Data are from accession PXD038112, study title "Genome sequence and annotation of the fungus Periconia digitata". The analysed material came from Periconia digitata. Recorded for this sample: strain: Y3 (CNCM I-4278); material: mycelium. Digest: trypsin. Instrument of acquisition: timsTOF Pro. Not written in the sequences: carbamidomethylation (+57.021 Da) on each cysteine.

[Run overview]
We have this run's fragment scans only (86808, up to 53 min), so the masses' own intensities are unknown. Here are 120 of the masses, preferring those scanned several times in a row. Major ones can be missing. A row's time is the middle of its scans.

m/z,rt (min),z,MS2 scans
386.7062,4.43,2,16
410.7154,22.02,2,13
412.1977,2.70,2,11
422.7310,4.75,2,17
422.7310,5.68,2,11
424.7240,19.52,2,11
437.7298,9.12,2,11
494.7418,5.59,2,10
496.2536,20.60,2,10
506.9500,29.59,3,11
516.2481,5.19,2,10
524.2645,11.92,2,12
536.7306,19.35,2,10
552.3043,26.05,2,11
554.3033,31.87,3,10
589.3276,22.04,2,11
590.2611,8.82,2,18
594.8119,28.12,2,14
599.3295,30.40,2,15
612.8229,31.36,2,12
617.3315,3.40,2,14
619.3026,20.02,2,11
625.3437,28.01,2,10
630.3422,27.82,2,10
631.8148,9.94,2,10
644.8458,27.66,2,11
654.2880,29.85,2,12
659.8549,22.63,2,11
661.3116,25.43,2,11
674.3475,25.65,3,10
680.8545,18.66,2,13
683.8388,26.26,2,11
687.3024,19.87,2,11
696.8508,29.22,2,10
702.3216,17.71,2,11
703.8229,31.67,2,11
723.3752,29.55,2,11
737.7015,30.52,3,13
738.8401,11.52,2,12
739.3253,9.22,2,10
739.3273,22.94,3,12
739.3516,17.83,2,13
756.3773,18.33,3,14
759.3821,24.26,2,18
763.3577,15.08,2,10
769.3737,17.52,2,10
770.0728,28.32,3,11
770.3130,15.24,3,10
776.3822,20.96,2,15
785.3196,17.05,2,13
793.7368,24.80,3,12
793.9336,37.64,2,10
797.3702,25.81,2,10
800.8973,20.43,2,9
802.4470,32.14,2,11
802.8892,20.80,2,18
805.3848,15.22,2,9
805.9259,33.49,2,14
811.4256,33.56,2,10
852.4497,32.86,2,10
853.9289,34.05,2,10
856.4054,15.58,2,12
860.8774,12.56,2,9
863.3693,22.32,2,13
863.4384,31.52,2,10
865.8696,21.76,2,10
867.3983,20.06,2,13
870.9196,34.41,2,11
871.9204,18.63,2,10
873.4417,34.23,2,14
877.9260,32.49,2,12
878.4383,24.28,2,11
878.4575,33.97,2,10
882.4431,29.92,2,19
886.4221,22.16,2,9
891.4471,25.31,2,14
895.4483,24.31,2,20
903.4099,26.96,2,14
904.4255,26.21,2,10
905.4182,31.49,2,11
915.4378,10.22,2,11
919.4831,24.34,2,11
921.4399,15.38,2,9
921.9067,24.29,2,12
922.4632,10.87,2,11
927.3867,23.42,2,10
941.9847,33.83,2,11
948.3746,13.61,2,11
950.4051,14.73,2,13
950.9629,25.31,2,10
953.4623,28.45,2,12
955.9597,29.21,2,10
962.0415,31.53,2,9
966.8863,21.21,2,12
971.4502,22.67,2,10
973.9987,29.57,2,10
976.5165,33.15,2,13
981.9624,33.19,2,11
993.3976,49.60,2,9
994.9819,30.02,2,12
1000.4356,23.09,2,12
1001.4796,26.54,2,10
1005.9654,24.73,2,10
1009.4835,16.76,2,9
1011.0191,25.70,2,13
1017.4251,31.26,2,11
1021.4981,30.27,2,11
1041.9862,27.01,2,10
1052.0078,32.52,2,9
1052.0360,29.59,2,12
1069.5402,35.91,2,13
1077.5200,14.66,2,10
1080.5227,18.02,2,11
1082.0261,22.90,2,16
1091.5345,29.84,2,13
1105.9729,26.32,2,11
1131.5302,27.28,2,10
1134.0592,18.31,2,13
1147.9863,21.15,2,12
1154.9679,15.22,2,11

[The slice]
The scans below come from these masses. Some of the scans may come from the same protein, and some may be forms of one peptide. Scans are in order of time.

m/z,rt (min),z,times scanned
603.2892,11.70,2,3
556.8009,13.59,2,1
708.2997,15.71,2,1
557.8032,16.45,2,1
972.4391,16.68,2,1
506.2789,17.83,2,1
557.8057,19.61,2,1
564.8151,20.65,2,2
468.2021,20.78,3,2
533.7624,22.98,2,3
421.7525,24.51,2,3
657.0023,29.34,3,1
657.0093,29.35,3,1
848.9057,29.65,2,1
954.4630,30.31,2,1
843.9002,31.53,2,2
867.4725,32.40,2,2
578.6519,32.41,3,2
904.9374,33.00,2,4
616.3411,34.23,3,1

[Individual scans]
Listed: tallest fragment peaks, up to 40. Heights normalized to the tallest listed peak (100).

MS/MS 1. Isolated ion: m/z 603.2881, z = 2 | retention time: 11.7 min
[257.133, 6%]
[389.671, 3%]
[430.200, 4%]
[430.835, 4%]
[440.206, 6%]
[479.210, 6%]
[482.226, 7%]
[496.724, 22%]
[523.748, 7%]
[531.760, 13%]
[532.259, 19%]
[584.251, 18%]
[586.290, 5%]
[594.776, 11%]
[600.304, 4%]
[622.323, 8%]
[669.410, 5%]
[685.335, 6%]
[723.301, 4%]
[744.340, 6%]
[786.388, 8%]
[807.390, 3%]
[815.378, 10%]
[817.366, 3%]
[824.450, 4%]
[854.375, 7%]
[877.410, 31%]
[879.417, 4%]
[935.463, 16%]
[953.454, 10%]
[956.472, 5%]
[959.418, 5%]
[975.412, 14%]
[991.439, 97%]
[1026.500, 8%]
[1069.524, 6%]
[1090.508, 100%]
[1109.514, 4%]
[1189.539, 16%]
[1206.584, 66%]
Candidate sequences:
1. HFNNAHGVNVP (confident)
Annotation: y6 = 622.32, b5 = 584.25, b7 2+ = 389.67, b8 = 877.41, b9 = 991.44, b10 = 1090.51, b8-H2O 2+ = 430.20, a2 = 257.13, prec-NH3 2+ = 594.78

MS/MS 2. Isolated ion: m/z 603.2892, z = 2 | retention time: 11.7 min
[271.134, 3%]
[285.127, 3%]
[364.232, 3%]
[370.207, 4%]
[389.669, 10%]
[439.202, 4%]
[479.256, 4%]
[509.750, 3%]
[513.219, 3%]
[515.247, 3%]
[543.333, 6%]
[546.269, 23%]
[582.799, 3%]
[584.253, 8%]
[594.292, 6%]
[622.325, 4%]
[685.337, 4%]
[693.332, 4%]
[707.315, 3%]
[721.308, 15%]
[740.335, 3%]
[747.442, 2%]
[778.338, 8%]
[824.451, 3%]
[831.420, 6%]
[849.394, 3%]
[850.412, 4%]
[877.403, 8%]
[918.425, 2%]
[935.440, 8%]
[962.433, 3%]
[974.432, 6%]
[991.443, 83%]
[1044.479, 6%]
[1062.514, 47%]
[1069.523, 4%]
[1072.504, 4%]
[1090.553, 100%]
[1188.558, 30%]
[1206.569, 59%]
Same precursor as scan 1 and at about the same time. Recurring here: that scan's b5, b7 2+, b8, b9 and y6.
Candidate sequences:
1. HFNNAHGVNVP (confident)
Annotation: y6 = 622.33, b2 = 285.13, b4 = 513.22, b5 = 584.25, b6 = 721.31, b7 = 778.34, b7 2+ = 389.67, b8 = 877.40, b8 2+ = 439.20, b9 = 991.44, b9-NH3 = 974.43, b10-H2O = 1072.50, prec-H2O 2+ = 594.29, internal-GVNV = 370.21

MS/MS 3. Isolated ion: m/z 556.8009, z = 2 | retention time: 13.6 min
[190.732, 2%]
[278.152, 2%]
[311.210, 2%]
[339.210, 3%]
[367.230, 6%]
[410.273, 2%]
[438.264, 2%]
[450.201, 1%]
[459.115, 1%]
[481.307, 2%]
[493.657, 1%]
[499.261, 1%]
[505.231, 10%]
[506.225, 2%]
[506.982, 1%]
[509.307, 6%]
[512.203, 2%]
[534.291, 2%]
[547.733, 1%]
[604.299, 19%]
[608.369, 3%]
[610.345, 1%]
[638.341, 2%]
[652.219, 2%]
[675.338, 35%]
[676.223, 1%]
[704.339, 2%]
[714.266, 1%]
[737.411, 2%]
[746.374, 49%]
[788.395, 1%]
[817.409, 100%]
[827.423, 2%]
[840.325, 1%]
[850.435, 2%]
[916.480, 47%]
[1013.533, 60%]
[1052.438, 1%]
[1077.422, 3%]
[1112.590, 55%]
Candidate sequences:
1. VPVAAAVESNR (confident)
Annotation: y4 = 505.23, y5 = 604.30, y6 = 675.34, y7 = 746.37, y8 = 817.41, y9 = 916.48, y10 = 1013.53, b4 = 367.23, b5 = 438.26, b6 = 509.31, b7 = 608.37, b8 = 737.41, a5 = 410.27, a6 = 481.31, prec = 1112.59

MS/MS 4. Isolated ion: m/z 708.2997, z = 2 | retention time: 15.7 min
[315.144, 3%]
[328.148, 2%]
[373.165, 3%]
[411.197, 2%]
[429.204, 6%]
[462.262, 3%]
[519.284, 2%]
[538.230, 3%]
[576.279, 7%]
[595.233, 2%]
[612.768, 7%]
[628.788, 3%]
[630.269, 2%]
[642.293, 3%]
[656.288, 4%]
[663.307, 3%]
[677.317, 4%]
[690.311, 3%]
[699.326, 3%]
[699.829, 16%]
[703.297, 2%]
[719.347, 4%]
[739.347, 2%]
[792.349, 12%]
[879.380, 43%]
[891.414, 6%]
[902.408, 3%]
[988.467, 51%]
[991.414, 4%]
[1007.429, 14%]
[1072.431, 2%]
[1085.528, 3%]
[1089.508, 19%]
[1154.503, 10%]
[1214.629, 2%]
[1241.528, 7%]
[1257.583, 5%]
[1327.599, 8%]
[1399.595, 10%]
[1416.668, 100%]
Candidate sequences:
1. SSSFQSESYVHAS (confident)
Annotation: y5 = 576.28, y6 = 663.31, y7 = 792.35, y8 = 879.38, y9 = 1007.43, y10 = 1154.50, y11 = 1241.53, y11-NH3 2+ = 612.77

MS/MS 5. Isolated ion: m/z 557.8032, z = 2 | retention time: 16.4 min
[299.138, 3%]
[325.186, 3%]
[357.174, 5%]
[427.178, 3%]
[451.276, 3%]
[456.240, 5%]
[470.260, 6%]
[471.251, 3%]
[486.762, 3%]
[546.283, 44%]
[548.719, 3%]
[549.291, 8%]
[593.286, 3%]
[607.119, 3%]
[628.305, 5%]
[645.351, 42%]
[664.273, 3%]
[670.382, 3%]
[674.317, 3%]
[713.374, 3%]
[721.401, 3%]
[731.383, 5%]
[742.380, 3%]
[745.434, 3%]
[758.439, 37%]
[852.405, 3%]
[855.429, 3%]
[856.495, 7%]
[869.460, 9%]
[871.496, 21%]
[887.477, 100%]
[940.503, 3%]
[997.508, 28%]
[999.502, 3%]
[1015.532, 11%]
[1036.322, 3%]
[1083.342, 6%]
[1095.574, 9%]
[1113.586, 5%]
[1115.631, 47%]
Candidate sequences:
1. VQEIVGNDIK (confident)
Annotation: y5 = 546.28, y6 = 645.35, y7 = 758.44, y8 = 887.48, y9 = 1015.53, b3 = 357.17, b4 = 470.26, y4-H2O = 471.25, y8-H2O = 869.46, prec-NH3 2+ = 549.29

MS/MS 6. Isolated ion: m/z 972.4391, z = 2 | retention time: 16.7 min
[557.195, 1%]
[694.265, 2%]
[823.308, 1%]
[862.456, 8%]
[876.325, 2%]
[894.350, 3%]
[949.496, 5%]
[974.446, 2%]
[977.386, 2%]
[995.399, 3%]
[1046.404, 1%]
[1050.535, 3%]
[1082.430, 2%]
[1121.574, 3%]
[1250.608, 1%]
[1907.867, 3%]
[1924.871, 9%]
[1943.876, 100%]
Candidate sequences:
1. ESGMTSTEATSPTTTSSLR (probable)
Annotation: y8 = 862.46, y9 = 949.50, y10 = 1050.54, y11 = 1121.57, y12 = 1250.61, b7 = 694.27, b8 = 823.31, b9 = 894.35, b10 = 995.40, b11 = 1082.43, b9-H2O = 876.33, b10-H2O = 977.39, prec = 1943.88

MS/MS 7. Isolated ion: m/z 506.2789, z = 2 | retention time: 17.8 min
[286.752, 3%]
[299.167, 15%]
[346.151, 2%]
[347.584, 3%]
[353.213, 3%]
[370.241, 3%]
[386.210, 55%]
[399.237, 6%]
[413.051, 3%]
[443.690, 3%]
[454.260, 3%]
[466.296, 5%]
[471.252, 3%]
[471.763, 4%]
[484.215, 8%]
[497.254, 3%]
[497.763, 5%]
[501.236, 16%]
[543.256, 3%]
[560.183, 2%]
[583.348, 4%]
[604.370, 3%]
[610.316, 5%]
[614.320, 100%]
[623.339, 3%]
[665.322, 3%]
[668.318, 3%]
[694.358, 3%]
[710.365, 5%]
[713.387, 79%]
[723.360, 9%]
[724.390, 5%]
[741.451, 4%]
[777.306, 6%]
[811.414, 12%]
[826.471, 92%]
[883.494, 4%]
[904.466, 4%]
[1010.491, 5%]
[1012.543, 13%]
Candidate sequences:
1. GQLVIDPNR (confident)
Annotation: y3 = 386.21, y4 = 501.24, y5 = 614.32, y6 = 713.39, y7 = 826.47, b3 = 299.17, y4-NH3 = 484.22, prec-NH3 2+ = 497.76

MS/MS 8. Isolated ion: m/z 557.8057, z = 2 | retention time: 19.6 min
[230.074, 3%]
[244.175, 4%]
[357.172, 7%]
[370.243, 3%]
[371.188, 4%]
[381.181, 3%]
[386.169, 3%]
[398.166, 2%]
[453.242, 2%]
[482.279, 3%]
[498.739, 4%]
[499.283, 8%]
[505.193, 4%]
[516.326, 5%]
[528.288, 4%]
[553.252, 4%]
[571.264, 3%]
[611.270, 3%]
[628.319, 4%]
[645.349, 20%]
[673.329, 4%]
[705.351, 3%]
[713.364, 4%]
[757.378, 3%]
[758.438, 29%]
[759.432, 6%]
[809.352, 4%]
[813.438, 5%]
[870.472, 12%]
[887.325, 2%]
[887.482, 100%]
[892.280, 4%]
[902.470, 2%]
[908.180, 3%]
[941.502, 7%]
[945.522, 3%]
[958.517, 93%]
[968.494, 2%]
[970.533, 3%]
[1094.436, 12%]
Same precursor as scan 5, but 3 min later. Shared peaks include that scan's b3, y6, y7 and y8.
Candidate sequences:
1. VQEIVGNDIK (probable)
Annotation: y6 = 645.35, y7 = 758.44, y8 = 887.48, b3 = 357.17, b9 = 968.49, y6-NH3 = 628.32, internal-ND = 230.07, internal-QEI = 371.19

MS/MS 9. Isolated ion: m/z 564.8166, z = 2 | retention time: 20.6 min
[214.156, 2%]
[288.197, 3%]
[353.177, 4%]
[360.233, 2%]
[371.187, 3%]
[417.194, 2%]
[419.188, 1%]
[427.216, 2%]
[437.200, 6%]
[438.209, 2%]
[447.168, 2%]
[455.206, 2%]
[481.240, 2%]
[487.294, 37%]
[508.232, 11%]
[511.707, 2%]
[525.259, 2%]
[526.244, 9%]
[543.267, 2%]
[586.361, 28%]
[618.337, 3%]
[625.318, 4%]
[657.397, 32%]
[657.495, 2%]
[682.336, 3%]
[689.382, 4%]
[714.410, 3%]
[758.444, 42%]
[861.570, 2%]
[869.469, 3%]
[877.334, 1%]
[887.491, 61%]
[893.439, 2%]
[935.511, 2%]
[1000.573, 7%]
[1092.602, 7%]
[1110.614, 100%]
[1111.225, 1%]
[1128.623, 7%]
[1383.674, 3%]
Candidate sequences:
1. QLETAVGAAIR (confident)
Annotation: y2 = 288.20, y5 = 487.29, y6 = 586.36, y7 = 657.40, y8 = 758.44, y9 = 887.49, y10 = 1000.57, b3 = 371.19, b5 = 543.27, y9-H2O = 869.47, b3-H2O = 353.18, b4-NH3 = 455.21, b5-H2O = 525.26, b5-NH3 = 526.24, b6-NH3 = 625.32, b7-NH3 = 682.34, a2 = 214.16, prec = 1128.62

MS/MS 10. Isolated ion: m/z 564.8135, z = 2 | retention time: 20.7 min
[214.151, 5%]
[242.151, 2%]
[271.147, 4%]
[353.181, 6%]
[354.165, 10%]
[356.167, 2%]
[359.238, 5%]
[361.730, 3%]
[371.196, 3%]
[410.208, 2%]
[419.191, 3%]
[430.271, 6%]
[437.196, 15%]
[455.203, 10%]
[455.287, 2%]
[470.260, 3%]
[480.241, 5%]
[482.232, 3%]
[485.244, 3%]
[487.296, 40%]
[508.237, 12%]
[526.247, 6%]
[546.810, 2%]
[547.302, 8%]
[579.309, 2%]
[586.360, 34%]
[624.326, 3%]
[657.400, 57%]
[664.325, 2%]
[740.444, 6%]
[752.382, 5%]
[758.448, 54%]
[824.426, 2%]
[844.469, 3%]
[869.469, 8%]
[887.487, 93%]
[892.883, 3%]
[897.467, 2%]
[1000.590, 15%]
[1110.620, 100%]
Same precursor as scan 9 and at about the same time. The peaks in common include that scan's b3, y5, y6, y7, y8, y9 and y10.
Candidate sequences:
1. QLETAVGAAIR (confident)
Annotation: y3 = 359.24, y4 = 430.27, y5 = 487.30, y6 = 586.36, y7 = 657.40, y8 = 758.45, y9 = 887.49, y10 = 1000.59, b2 = 242.15, b3 = 371.20, y8-H2O = 740.44, y9-H2O = 869.47, b3-H2O = 353.18, b3-NH3 = 354.17, b4-NH3 = 455.20, b5-NH3 = 526.25, b6-H2O = 624.33, b8-H2O = 752.38, b9-NH3 = 824.43, a2 = 214.15

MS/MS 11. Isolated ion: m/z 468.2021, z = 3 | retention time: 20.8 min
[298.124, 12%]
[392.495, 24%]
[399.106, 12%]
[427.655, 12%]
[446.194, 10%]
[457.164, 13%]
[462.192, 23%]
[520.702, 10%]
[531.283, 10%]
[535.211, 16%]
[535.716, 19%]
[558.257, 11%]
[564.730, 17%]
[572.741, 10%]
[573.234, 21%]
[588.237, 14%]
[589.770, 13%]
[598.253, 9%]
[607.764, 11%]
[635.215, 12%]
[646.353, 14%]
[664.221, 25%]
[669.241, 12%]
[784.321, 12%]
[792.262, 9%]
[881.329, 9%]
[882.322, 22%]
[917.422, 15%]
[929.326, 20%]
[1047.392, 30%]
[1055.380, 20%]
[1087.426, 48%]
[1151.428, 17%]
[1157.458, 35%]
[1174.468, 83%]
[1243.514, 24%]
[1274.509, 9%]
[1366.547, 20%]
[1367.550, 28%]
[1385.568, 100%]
Candidate sequences: none found

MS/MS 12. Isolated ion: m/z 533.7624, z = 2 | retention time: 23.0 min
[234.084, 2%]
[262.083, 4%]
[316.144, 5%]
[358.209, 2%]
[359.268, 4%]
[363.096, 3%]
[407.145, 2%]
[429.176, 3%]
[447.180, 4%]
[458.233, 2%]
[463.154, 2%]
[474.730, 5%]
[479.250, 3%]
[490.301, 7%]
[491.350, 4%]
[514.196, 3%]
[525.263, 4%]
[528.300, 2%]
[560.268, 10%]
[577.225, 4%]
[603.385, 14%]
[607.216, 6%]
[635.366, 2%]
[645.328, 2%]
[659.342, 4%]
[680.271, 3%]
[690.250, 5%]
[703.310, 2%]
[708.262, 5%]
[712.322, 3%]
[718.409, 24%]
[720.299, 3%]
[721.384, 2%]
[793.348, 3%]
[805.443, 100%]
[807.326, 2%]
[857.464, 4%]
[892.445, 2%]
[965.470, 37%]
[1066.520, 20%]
Candidate sequences:
1. TCSDLMLVK (confident)
Annotation: y4 = 490.30, y5 = 603.39, y6 = 718.41, y7 = 805.44, y8 = 965.47, b2 = 262.08, b5 = 577.23, b6 = 708.26, y8-NH3 2+ = 474.73, b6-H2O = 690.25, a6 = 680.27, prec = 1066.52, internal-CSD = 363.10

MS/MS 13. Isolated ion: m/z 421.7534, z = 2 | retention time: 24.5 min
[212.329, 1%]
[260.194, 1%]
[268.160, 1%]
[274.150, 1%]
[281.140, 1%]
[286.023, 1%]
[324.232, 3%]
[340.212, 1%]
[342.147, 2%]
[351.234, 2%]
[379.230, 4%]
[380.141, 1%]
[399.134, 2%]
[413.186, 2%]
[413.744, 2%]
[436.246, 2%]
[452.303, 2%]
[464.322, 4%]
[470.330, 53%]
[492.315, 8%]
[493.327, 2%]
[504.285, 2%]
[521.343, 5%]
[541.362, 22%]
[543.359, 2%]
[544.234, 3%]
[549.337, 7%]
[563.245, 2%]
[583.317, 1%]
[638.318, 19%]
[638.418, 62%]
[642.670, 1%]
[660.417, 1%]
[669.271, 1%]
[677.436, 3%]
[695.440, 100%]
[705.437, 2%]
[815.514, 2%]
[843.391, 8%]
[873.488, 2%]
Candidate sequences:
1. FGPAPLIK (confident)
Annotation: y2 = 260.19, y4 = 470.33, y5 = 541.36, y6 = 638.42, y7 = 695.44, b6 = 583.32, a3 = 274.15, internal-PAPL = 379.23, internal-PAPLI = 492.32

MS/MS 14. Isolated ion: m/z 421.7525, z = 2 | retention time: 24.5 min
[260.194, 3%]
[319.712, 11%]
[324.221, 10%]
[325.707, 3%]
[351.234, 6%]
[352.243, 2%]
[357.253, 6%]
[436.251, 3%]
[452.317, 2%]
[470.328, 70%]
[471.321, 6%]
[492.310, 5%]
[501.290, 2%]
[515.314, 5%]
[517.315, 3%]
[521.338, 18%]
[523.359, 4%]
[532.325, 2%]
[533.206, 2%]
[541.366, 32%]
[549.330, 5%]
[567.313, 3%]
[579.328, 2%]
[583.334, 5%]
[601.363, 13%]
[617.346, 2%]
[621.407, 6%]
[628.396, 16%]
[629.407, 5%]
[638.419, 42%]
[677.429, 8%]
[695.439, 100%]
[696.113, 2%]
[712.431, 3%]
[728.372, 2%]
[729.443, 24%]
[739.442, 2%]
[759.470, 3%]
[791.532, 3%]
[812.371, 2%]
Same precursor as scan 13 and at about the same time. The peaks in common include that scan's y2, y4, y5, y6 and y7.
Candidate sequences:
1. FGPAPLIK (confident)
Annotation: y2 = 260.19, y4 = 470.33, y5 = 541.37, y6 = 638.42, y6 2+ = 319.71, y7 = 695.44, y4-H2O = 452.32, internal-PAPLI = 492.31

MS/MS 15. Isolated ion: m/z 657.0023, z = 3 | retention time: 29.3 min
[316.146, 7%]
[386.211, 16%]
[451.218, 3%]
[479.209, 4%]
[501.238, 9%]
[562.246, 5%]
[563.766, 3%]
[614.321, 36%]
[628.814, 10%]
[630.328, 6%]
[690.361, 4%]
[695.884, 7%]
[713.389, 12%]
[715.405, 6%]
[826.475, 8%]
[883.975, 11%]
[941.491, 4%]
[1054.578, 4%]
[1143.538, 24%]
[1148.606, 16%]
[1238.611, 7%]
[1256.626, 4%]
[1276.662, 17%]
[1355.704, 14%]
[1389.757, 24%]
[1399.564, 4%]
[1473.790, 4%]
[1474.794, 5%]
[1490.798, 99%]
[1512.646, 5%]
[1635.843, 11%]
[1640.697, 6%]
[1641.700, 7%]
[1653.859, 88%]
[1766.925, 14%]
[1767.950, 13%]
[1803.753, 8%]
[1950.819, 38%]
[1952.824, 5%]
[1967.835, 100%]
Relative to scan 7, this peptide measures about 957.44 Da heavier. The peaks in common include scan 7's y3, y4, y5, y6 and y7. Moved by the same mass: that scan's b3 to 1256.63 (b11 here).
Candidate sequences:
1. SDLYTLQHGQLVIDPNR (confident)
Annotation: y3 = 386.21, y4 = 501.24, y5 = 614.32, y6 = 713.39, y7 = 826.48, y10 = 1148.61, y11 = 1276.66, y12 = 1389.76, y13 = 1490.80, y14 = 1653.86, y15 = 1766.93, y15 2+ = 883.98, y16 2+ = 941.49, b3 = 316.15, b4 = 479.21, b10 = 1143.54, b11 = 1256.63, b11 2+ = 628.81, b12 = 1355.70, y11-NH3 2+ = 630.33, y13-NH3 = 1473.79, y14-H2O = 1635.84, b5-H2O = 562.25, b10-NH3 2+ = 563.77, b11-H2O = 1238.61, a4 = 451.22, y13-NH3 M+1 = 1474.79

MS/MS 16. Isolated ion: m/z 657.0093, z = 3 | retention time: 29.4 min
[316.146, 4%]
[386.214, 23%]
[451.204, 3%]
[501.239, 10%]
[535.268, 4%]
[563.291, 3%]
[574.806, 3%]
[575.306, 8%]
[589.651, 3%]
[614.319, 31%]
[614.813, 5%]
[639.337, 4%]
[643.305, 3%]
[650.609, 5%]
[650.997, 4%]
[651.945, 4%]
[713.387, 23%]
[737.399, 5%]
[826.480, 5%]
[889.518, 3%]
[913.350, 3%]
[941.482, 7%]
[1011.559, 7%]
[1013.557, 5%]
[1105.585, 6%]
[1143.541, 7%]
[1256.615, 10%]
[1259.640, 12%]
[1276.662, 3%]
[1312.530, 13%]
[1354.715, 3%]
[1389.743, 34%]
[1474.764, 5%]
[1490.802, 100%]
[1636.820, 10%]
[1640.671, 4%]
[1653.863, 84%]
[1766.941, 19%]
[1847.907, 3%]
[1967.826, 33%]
Same precursor as scan 15 and at about the same time. Recurring here: that scan's y6, y7, y11, y12, y13, y14, y15 and y16 2+.
Candidate sequences:
1. SDLYTLQHGQLVIDPNR (confident)
Annotation: y3 = 386.21, y4 = 501.24, y5 = 614.32, y6 = 713.39, y7 = 826.48, y9 = 1011.56, y10 2+ = 574.81, y11 = 1276.66, y12 = 1389.74, y13 = 1490.80, y14 = 1653.86, y15 = 1766.94, y15 3+ = 589.65, y16 2+ = 941.48, b3 = 316.15, b10 = 1143.54, b11 = 1256.62, y11-NH3 = 1259.64, y13-NH3 2+ = 737.40, y14-NH3 = 1636.82, prec-H2O 3+ = 651.00, internal-QHGQ = 451.20

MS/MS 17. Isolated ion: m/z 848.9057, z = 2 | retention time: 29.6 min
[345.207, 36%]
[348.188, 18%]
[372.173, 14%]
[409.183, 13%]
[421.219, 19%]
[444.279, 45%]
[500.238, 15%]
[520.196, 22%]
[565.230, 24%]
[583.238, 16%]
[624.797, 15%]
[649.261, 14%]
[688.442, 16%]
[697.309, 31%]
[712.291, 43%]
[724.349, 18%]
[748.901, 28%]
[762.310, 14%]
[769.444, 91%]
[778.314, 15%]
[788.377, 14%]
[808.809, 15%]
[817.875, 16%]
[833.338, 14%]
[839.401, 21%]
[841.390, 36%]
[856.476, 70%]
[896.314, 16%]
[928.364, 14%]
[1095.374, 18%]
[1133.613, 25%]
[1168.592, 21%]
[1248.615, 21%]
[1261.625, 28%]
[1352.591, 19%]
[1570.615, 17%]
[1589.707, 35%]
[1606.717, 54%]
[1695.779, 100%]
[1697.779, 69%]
Candidate sequences:
1. SSNFEFESPEVVPTK (confident)
Annotation: y3 = 345.21, y4 = 444.28, y7 = 769.44, y8 = 856.48, y11 = 1261.63, b5 = 565.23, b6 = 712.29, b8 = 928.36, b12 = 1352.59

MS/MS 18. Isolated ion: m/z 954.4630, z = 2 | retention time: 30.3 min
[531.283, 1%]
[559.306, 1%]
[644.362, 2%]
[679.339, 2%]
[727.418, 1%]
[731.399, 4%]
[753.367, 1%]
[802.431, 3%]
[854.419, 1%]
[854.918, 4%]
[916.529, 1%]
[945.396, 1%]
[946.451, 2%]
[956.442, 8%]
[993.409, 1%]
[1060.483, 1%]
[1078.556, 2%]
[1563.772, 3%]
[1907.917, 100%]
Candidate sequences:
1. SIGSGANNEYLASIEQVR (probable)
Annotation: y4 = 531.28, y5 = 644.36, y6 = 731.40, y7 = 802.43, y14 = 1563.77, y16 2+ = 854.42, b10 = 993.41, prec = 1907.92

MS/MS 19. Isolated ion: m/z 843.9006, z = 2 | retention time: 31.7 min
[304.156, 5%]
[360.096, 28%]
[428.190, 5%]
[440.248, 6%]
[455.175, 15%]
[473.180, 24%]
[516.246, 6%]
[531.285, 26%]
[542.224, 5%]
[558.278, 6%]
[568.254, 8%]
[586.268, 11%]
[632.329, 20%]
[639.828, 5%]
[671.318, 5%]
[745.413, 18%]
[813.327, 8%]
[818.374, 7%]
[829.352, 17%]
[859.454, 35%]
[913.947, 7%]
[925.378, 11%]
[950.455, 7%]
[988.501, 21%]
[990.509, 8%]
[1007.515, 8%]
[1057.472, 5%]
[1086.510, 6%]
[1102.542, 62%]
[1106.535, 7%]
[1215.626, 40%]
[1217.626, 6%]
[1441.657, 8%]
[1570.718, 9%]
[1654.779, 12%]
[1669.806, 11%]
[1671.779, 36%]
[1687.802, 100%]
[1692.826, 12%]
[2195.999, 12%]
Candidate sequences: unassigned
Seems to contain ions of: EDDILNENITNIER, charge 2, m/z 844.40; its peaks: y4 = 531.29, b5 = 586.27, b7 = 829.35, y8 = 988.50, y9 = 1102.54, y10 = 1215.63

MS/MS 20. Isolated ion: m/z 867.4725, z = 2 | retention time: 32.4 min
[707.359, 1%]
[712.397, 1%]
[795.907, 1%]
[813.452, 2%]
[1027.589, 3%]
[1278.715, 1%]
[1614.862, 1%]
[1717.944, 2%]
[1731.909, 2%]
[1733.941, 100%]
Candidate sequences:
1. VELDHLTITGPVNLGR (possible)
Annotation: y7 = 712.40, y8 = 813.45, y10 = 1027.59, b6 = 707.36

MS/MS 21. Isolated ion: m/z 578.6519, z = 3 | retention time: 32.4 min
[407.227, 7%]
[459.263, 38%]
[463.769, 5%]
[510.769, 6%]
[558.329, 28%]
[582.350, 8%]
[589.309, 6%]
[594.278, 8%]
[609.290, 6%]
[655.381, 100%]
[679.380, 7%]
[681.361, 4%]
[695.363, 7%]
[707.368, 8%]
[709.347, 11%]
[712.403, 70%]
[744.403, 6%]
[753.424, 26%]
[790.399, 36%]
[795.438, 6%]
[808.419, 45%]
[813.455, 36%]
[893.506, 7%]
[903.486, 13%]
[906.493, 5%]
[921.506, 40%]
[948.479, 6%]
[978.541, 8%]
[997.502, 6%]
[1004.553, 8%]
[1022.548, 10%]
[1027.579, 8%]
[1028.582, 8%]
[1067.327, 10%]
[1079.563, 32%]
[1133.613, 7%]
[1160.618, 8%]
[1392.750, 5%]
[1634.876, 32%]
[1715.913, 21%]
Candidate sequences:
1. VELDHLTITGPVNLGR (confident)
Annotation: y4 = 459.26, y5 = 558.33, y6 = 655.38, y7 = 712.40, y8 = 813.46, y8 2+ = 407.23, y9 2+ = 463.77, y10 = 1027.58, y13 = 1392.75, y14 2+ = 753.42, y15 = 1634.88, b5 = 594.28, b6 = 707.37, b7 = 808.42, b8 = 921.51, b9 = 1022.55, b10 = 1079.56, b13 2+ = 695.36, y8-H2O = 795.44, y14-H2O 2+ = 744.40, b7-H2O = 790.40, b8-H2O = 903.49, b9-H2O = 1004.55, a8 = 893.51, y10 M+1 = 1028.58

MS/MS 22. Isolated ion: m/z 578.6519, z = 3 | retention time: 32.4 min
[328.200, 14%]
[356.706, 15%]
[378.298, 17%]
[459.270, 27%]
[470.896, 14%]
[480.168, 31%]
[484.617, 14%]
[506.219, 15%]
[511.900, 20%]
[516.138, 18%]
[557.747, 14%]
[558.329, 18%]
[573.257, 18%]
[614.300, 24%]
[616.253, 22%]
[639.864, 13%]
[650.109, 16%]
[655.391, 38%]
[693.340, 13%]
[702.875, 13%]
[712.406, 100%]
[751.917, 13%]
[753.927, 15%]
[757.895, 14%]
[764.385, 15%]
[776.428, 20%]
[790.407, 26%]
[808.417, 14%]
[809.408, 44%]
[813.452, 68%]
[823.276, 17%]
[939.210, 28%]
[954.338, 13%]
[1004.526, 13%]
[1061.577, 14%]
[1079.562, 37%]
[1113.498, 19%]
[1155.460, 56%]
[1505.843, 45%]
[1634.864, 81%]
Same precursor as scan 21 and at about the same time. The peaks in common include that scan's b7, b10, y4, y5, y6, y7, y8 and y15.
Candidate sequences:
1. VELDHLTITGPVNLGR (confident)
Annotation: y4 = 459.27, y5 = 558.33, y6 = 655.39, y6 2+ = 328.20, y7 = 712.41, y7 2+ = 356.71, y8 = 813.45, y14 = 1505.84, y15 = 1634.86, b7 = 808.42, b10 = 1079.56, b14 2+ = 751.92, b7-H2O = 790.41, b9-H2O = 1004.53, b10-H2O = 1061.58

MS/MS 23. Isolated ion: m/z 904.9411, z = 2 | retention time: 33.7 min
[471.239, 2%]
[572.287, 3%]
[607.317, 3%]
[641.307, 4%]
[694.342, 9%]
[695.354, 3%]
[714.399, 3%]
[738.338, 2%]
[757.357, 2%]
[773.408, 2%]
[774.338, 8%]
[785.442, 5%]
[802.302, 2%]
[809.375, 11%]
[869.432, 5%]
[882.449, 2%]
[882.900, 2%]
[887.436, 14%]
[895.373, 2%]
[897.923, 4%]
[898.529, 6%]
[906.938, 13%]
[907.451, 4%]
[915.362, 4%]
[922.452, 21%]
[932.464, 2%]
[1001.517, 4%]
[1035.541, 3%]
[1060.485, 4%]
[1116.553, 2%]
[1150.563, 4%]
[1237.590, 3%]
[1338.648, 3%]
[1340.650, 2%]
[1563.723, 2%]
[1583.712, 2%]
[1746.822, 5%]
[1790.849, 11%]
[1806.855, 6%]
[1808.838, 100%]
Candidate sequences:
1. LLDETSDIIDSPTFSR (confident)
Annotation: y5 = 607.32, y6 = 694.34, y7 = 809.38, y8 = 922.45, y9 = 1035.54, y10 = 1150.56, y11 = 1237.59, y12 = 1338.65, b4 = 471.24, b5 = 572.29, b7 = 774.34, b8 = 887.44, b6-H2O = 641.31, b8-H2O = 869.43

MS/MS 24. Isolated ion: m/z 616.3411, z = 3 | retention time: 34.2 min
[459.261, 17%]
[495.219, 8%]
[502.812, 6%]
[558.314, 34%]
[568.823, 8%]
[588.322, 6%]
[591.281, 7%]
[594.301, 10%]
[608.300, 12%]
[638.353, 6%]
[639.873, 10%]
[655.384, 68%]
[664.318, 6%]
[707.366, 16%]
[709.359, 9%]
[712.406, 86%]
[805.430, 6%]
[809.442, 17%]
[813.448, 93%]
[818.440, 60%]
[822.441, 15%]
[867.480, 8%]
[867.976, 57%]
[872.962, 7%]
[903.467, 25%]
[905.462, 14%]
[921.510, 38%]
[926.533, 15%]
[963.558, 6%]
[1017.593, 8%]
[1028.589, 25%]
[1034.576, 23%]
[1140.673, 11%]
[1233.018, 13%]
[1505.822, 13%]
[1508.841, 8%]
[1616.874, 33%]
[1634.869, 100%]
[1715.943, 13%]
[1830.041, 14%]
Relative to scan 21, this peptide measures about 113.07 Da heavier. The peaks in common include that scan's y4, y6, y7, y8 and y15. Moved by the same mass: that scan's b8 to 1034.58 (b9 here), y13 to 1505.82 (y14 here).
Candidate sequences:
1. IVELDHLTITGPVNLGR (confident)
Annotation: y4 = 459.26, y6 = 655.38, y7 = 712.41, y8 = 813.45, y9 = 926.53, y11 = 1140.67, y14 = 1505.82, y15 = 1634.87, y16 2+ = 867.48, b6 = 707.37, b8 = 921.51, b9 = 1034.58, y6-NH3 = 638.35, y15-H2O = 1616.87, y15-NH3 2+ = 809.44, y16-H2O = 1715.94, internal-ELDH = 495.22

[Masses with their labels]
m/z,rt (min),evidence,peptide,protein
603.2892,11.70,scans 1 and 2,HFNNAHGVNVP,UTP--glucose-1-phosphate uridylyltransferase (A0A9W4UDY4)
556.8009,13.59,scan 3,VPVAAAVESNR,Peroxin-3 (A0A9W4UEL7)
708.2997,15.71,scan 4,SSSFQSESYVHAS,Peroxin-3 (A0A9W4UEL7)
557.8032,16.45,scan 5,VQEIVGNDIK,Peroxin-3 (A0A9W4UEL7)
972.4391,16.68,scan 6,ESGMTSTEATSPTTTSSLR,Peroxin-3 (A0A9W4UEL7)
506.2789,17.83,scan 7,GQLVIDPNR,UTP--glucose-1-phosphate uridylyltransferase (A0A9W4UDY4)
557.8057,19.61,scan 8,VQEIVGNDIK,Peroxin-3 (A0A9W4UEL7)
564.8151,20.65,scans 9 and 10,QLETAVGAAIR,UTP--glucose-1-phosphate uridylyltransferase (A0A9W4UDY4)
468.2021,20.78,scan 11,not assigned,-
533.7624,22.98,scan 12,TCSDLMLVK,UTP--glucose-1-phosphate uridylyltransferase (A0A9W4UDY4)
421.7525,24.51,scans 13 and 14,FGPAPLIK,UTP--glucose-1-phosphate uridylyltransferase (A0A9W4UDY4)
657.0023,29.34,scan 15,SDLYTLQHGQLVIDPNR,UTP--glucose-1-phosphate uridylyltransferase (A0A9W4UDY4)
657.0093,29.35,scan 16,SDLYTLQHGQLVIDPNR,UTP--glucose-1-phosphate uridylyltransferase (A0A9W4UDY4)
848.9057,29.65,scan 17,SSNFEFESPEVVPTK,Peroxin-3 (A0A9W4UEL7)
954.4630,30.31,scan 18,SIGSGANNEYLASIEQVR,Peroxin-3 (A0A9W4UEL7)
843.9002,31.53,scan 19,not assigned,-
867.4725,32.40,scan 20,VELDHLTITGPVNLGR (uncertain),"UTP--glucose-1-phosphate uridylyltransferase (A0A9W4UDY4), if the peptide is right"
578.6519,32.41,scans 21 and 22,VELDHLTITGPVNLGR,UTP--glucose-1-phosphate uridylyltransferase (A0A9W4UDY4)
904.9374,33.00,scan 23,LLDETSDIIDSPTFSR,Peroxin-3 (A0A9W4UEL7)
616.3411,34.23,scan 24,IVELDHLTITGPVNLGR,UTP--glucose-1-phosphate uridylyltransferase (A0A9W4UDY4)

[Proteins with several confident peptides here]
- Scans 1, 2, 7, 9, 10, 12, 13, 14, 15, 16, 21, 22 and 24: 8 peptides of UTP--glucose-1-phosphate uridylyltransferase (PDIGIT_LOCUS7501, A0A9W4UDY4). These scans cover residues 378-399, 408-441 and 462-478 of its 518 residues. Scan 20 may belong here too.
- Scans 3, 4, 5, 6, 8, 17, 18 and 23: 7 peptides of Peroxin-3 (PDIGIT_LOCUS6645, A0A9W4UEL7). These scans cover residues 219-231, 426-444, 446-461, 496-505, 521-538 and 549-574 of its 616 residues.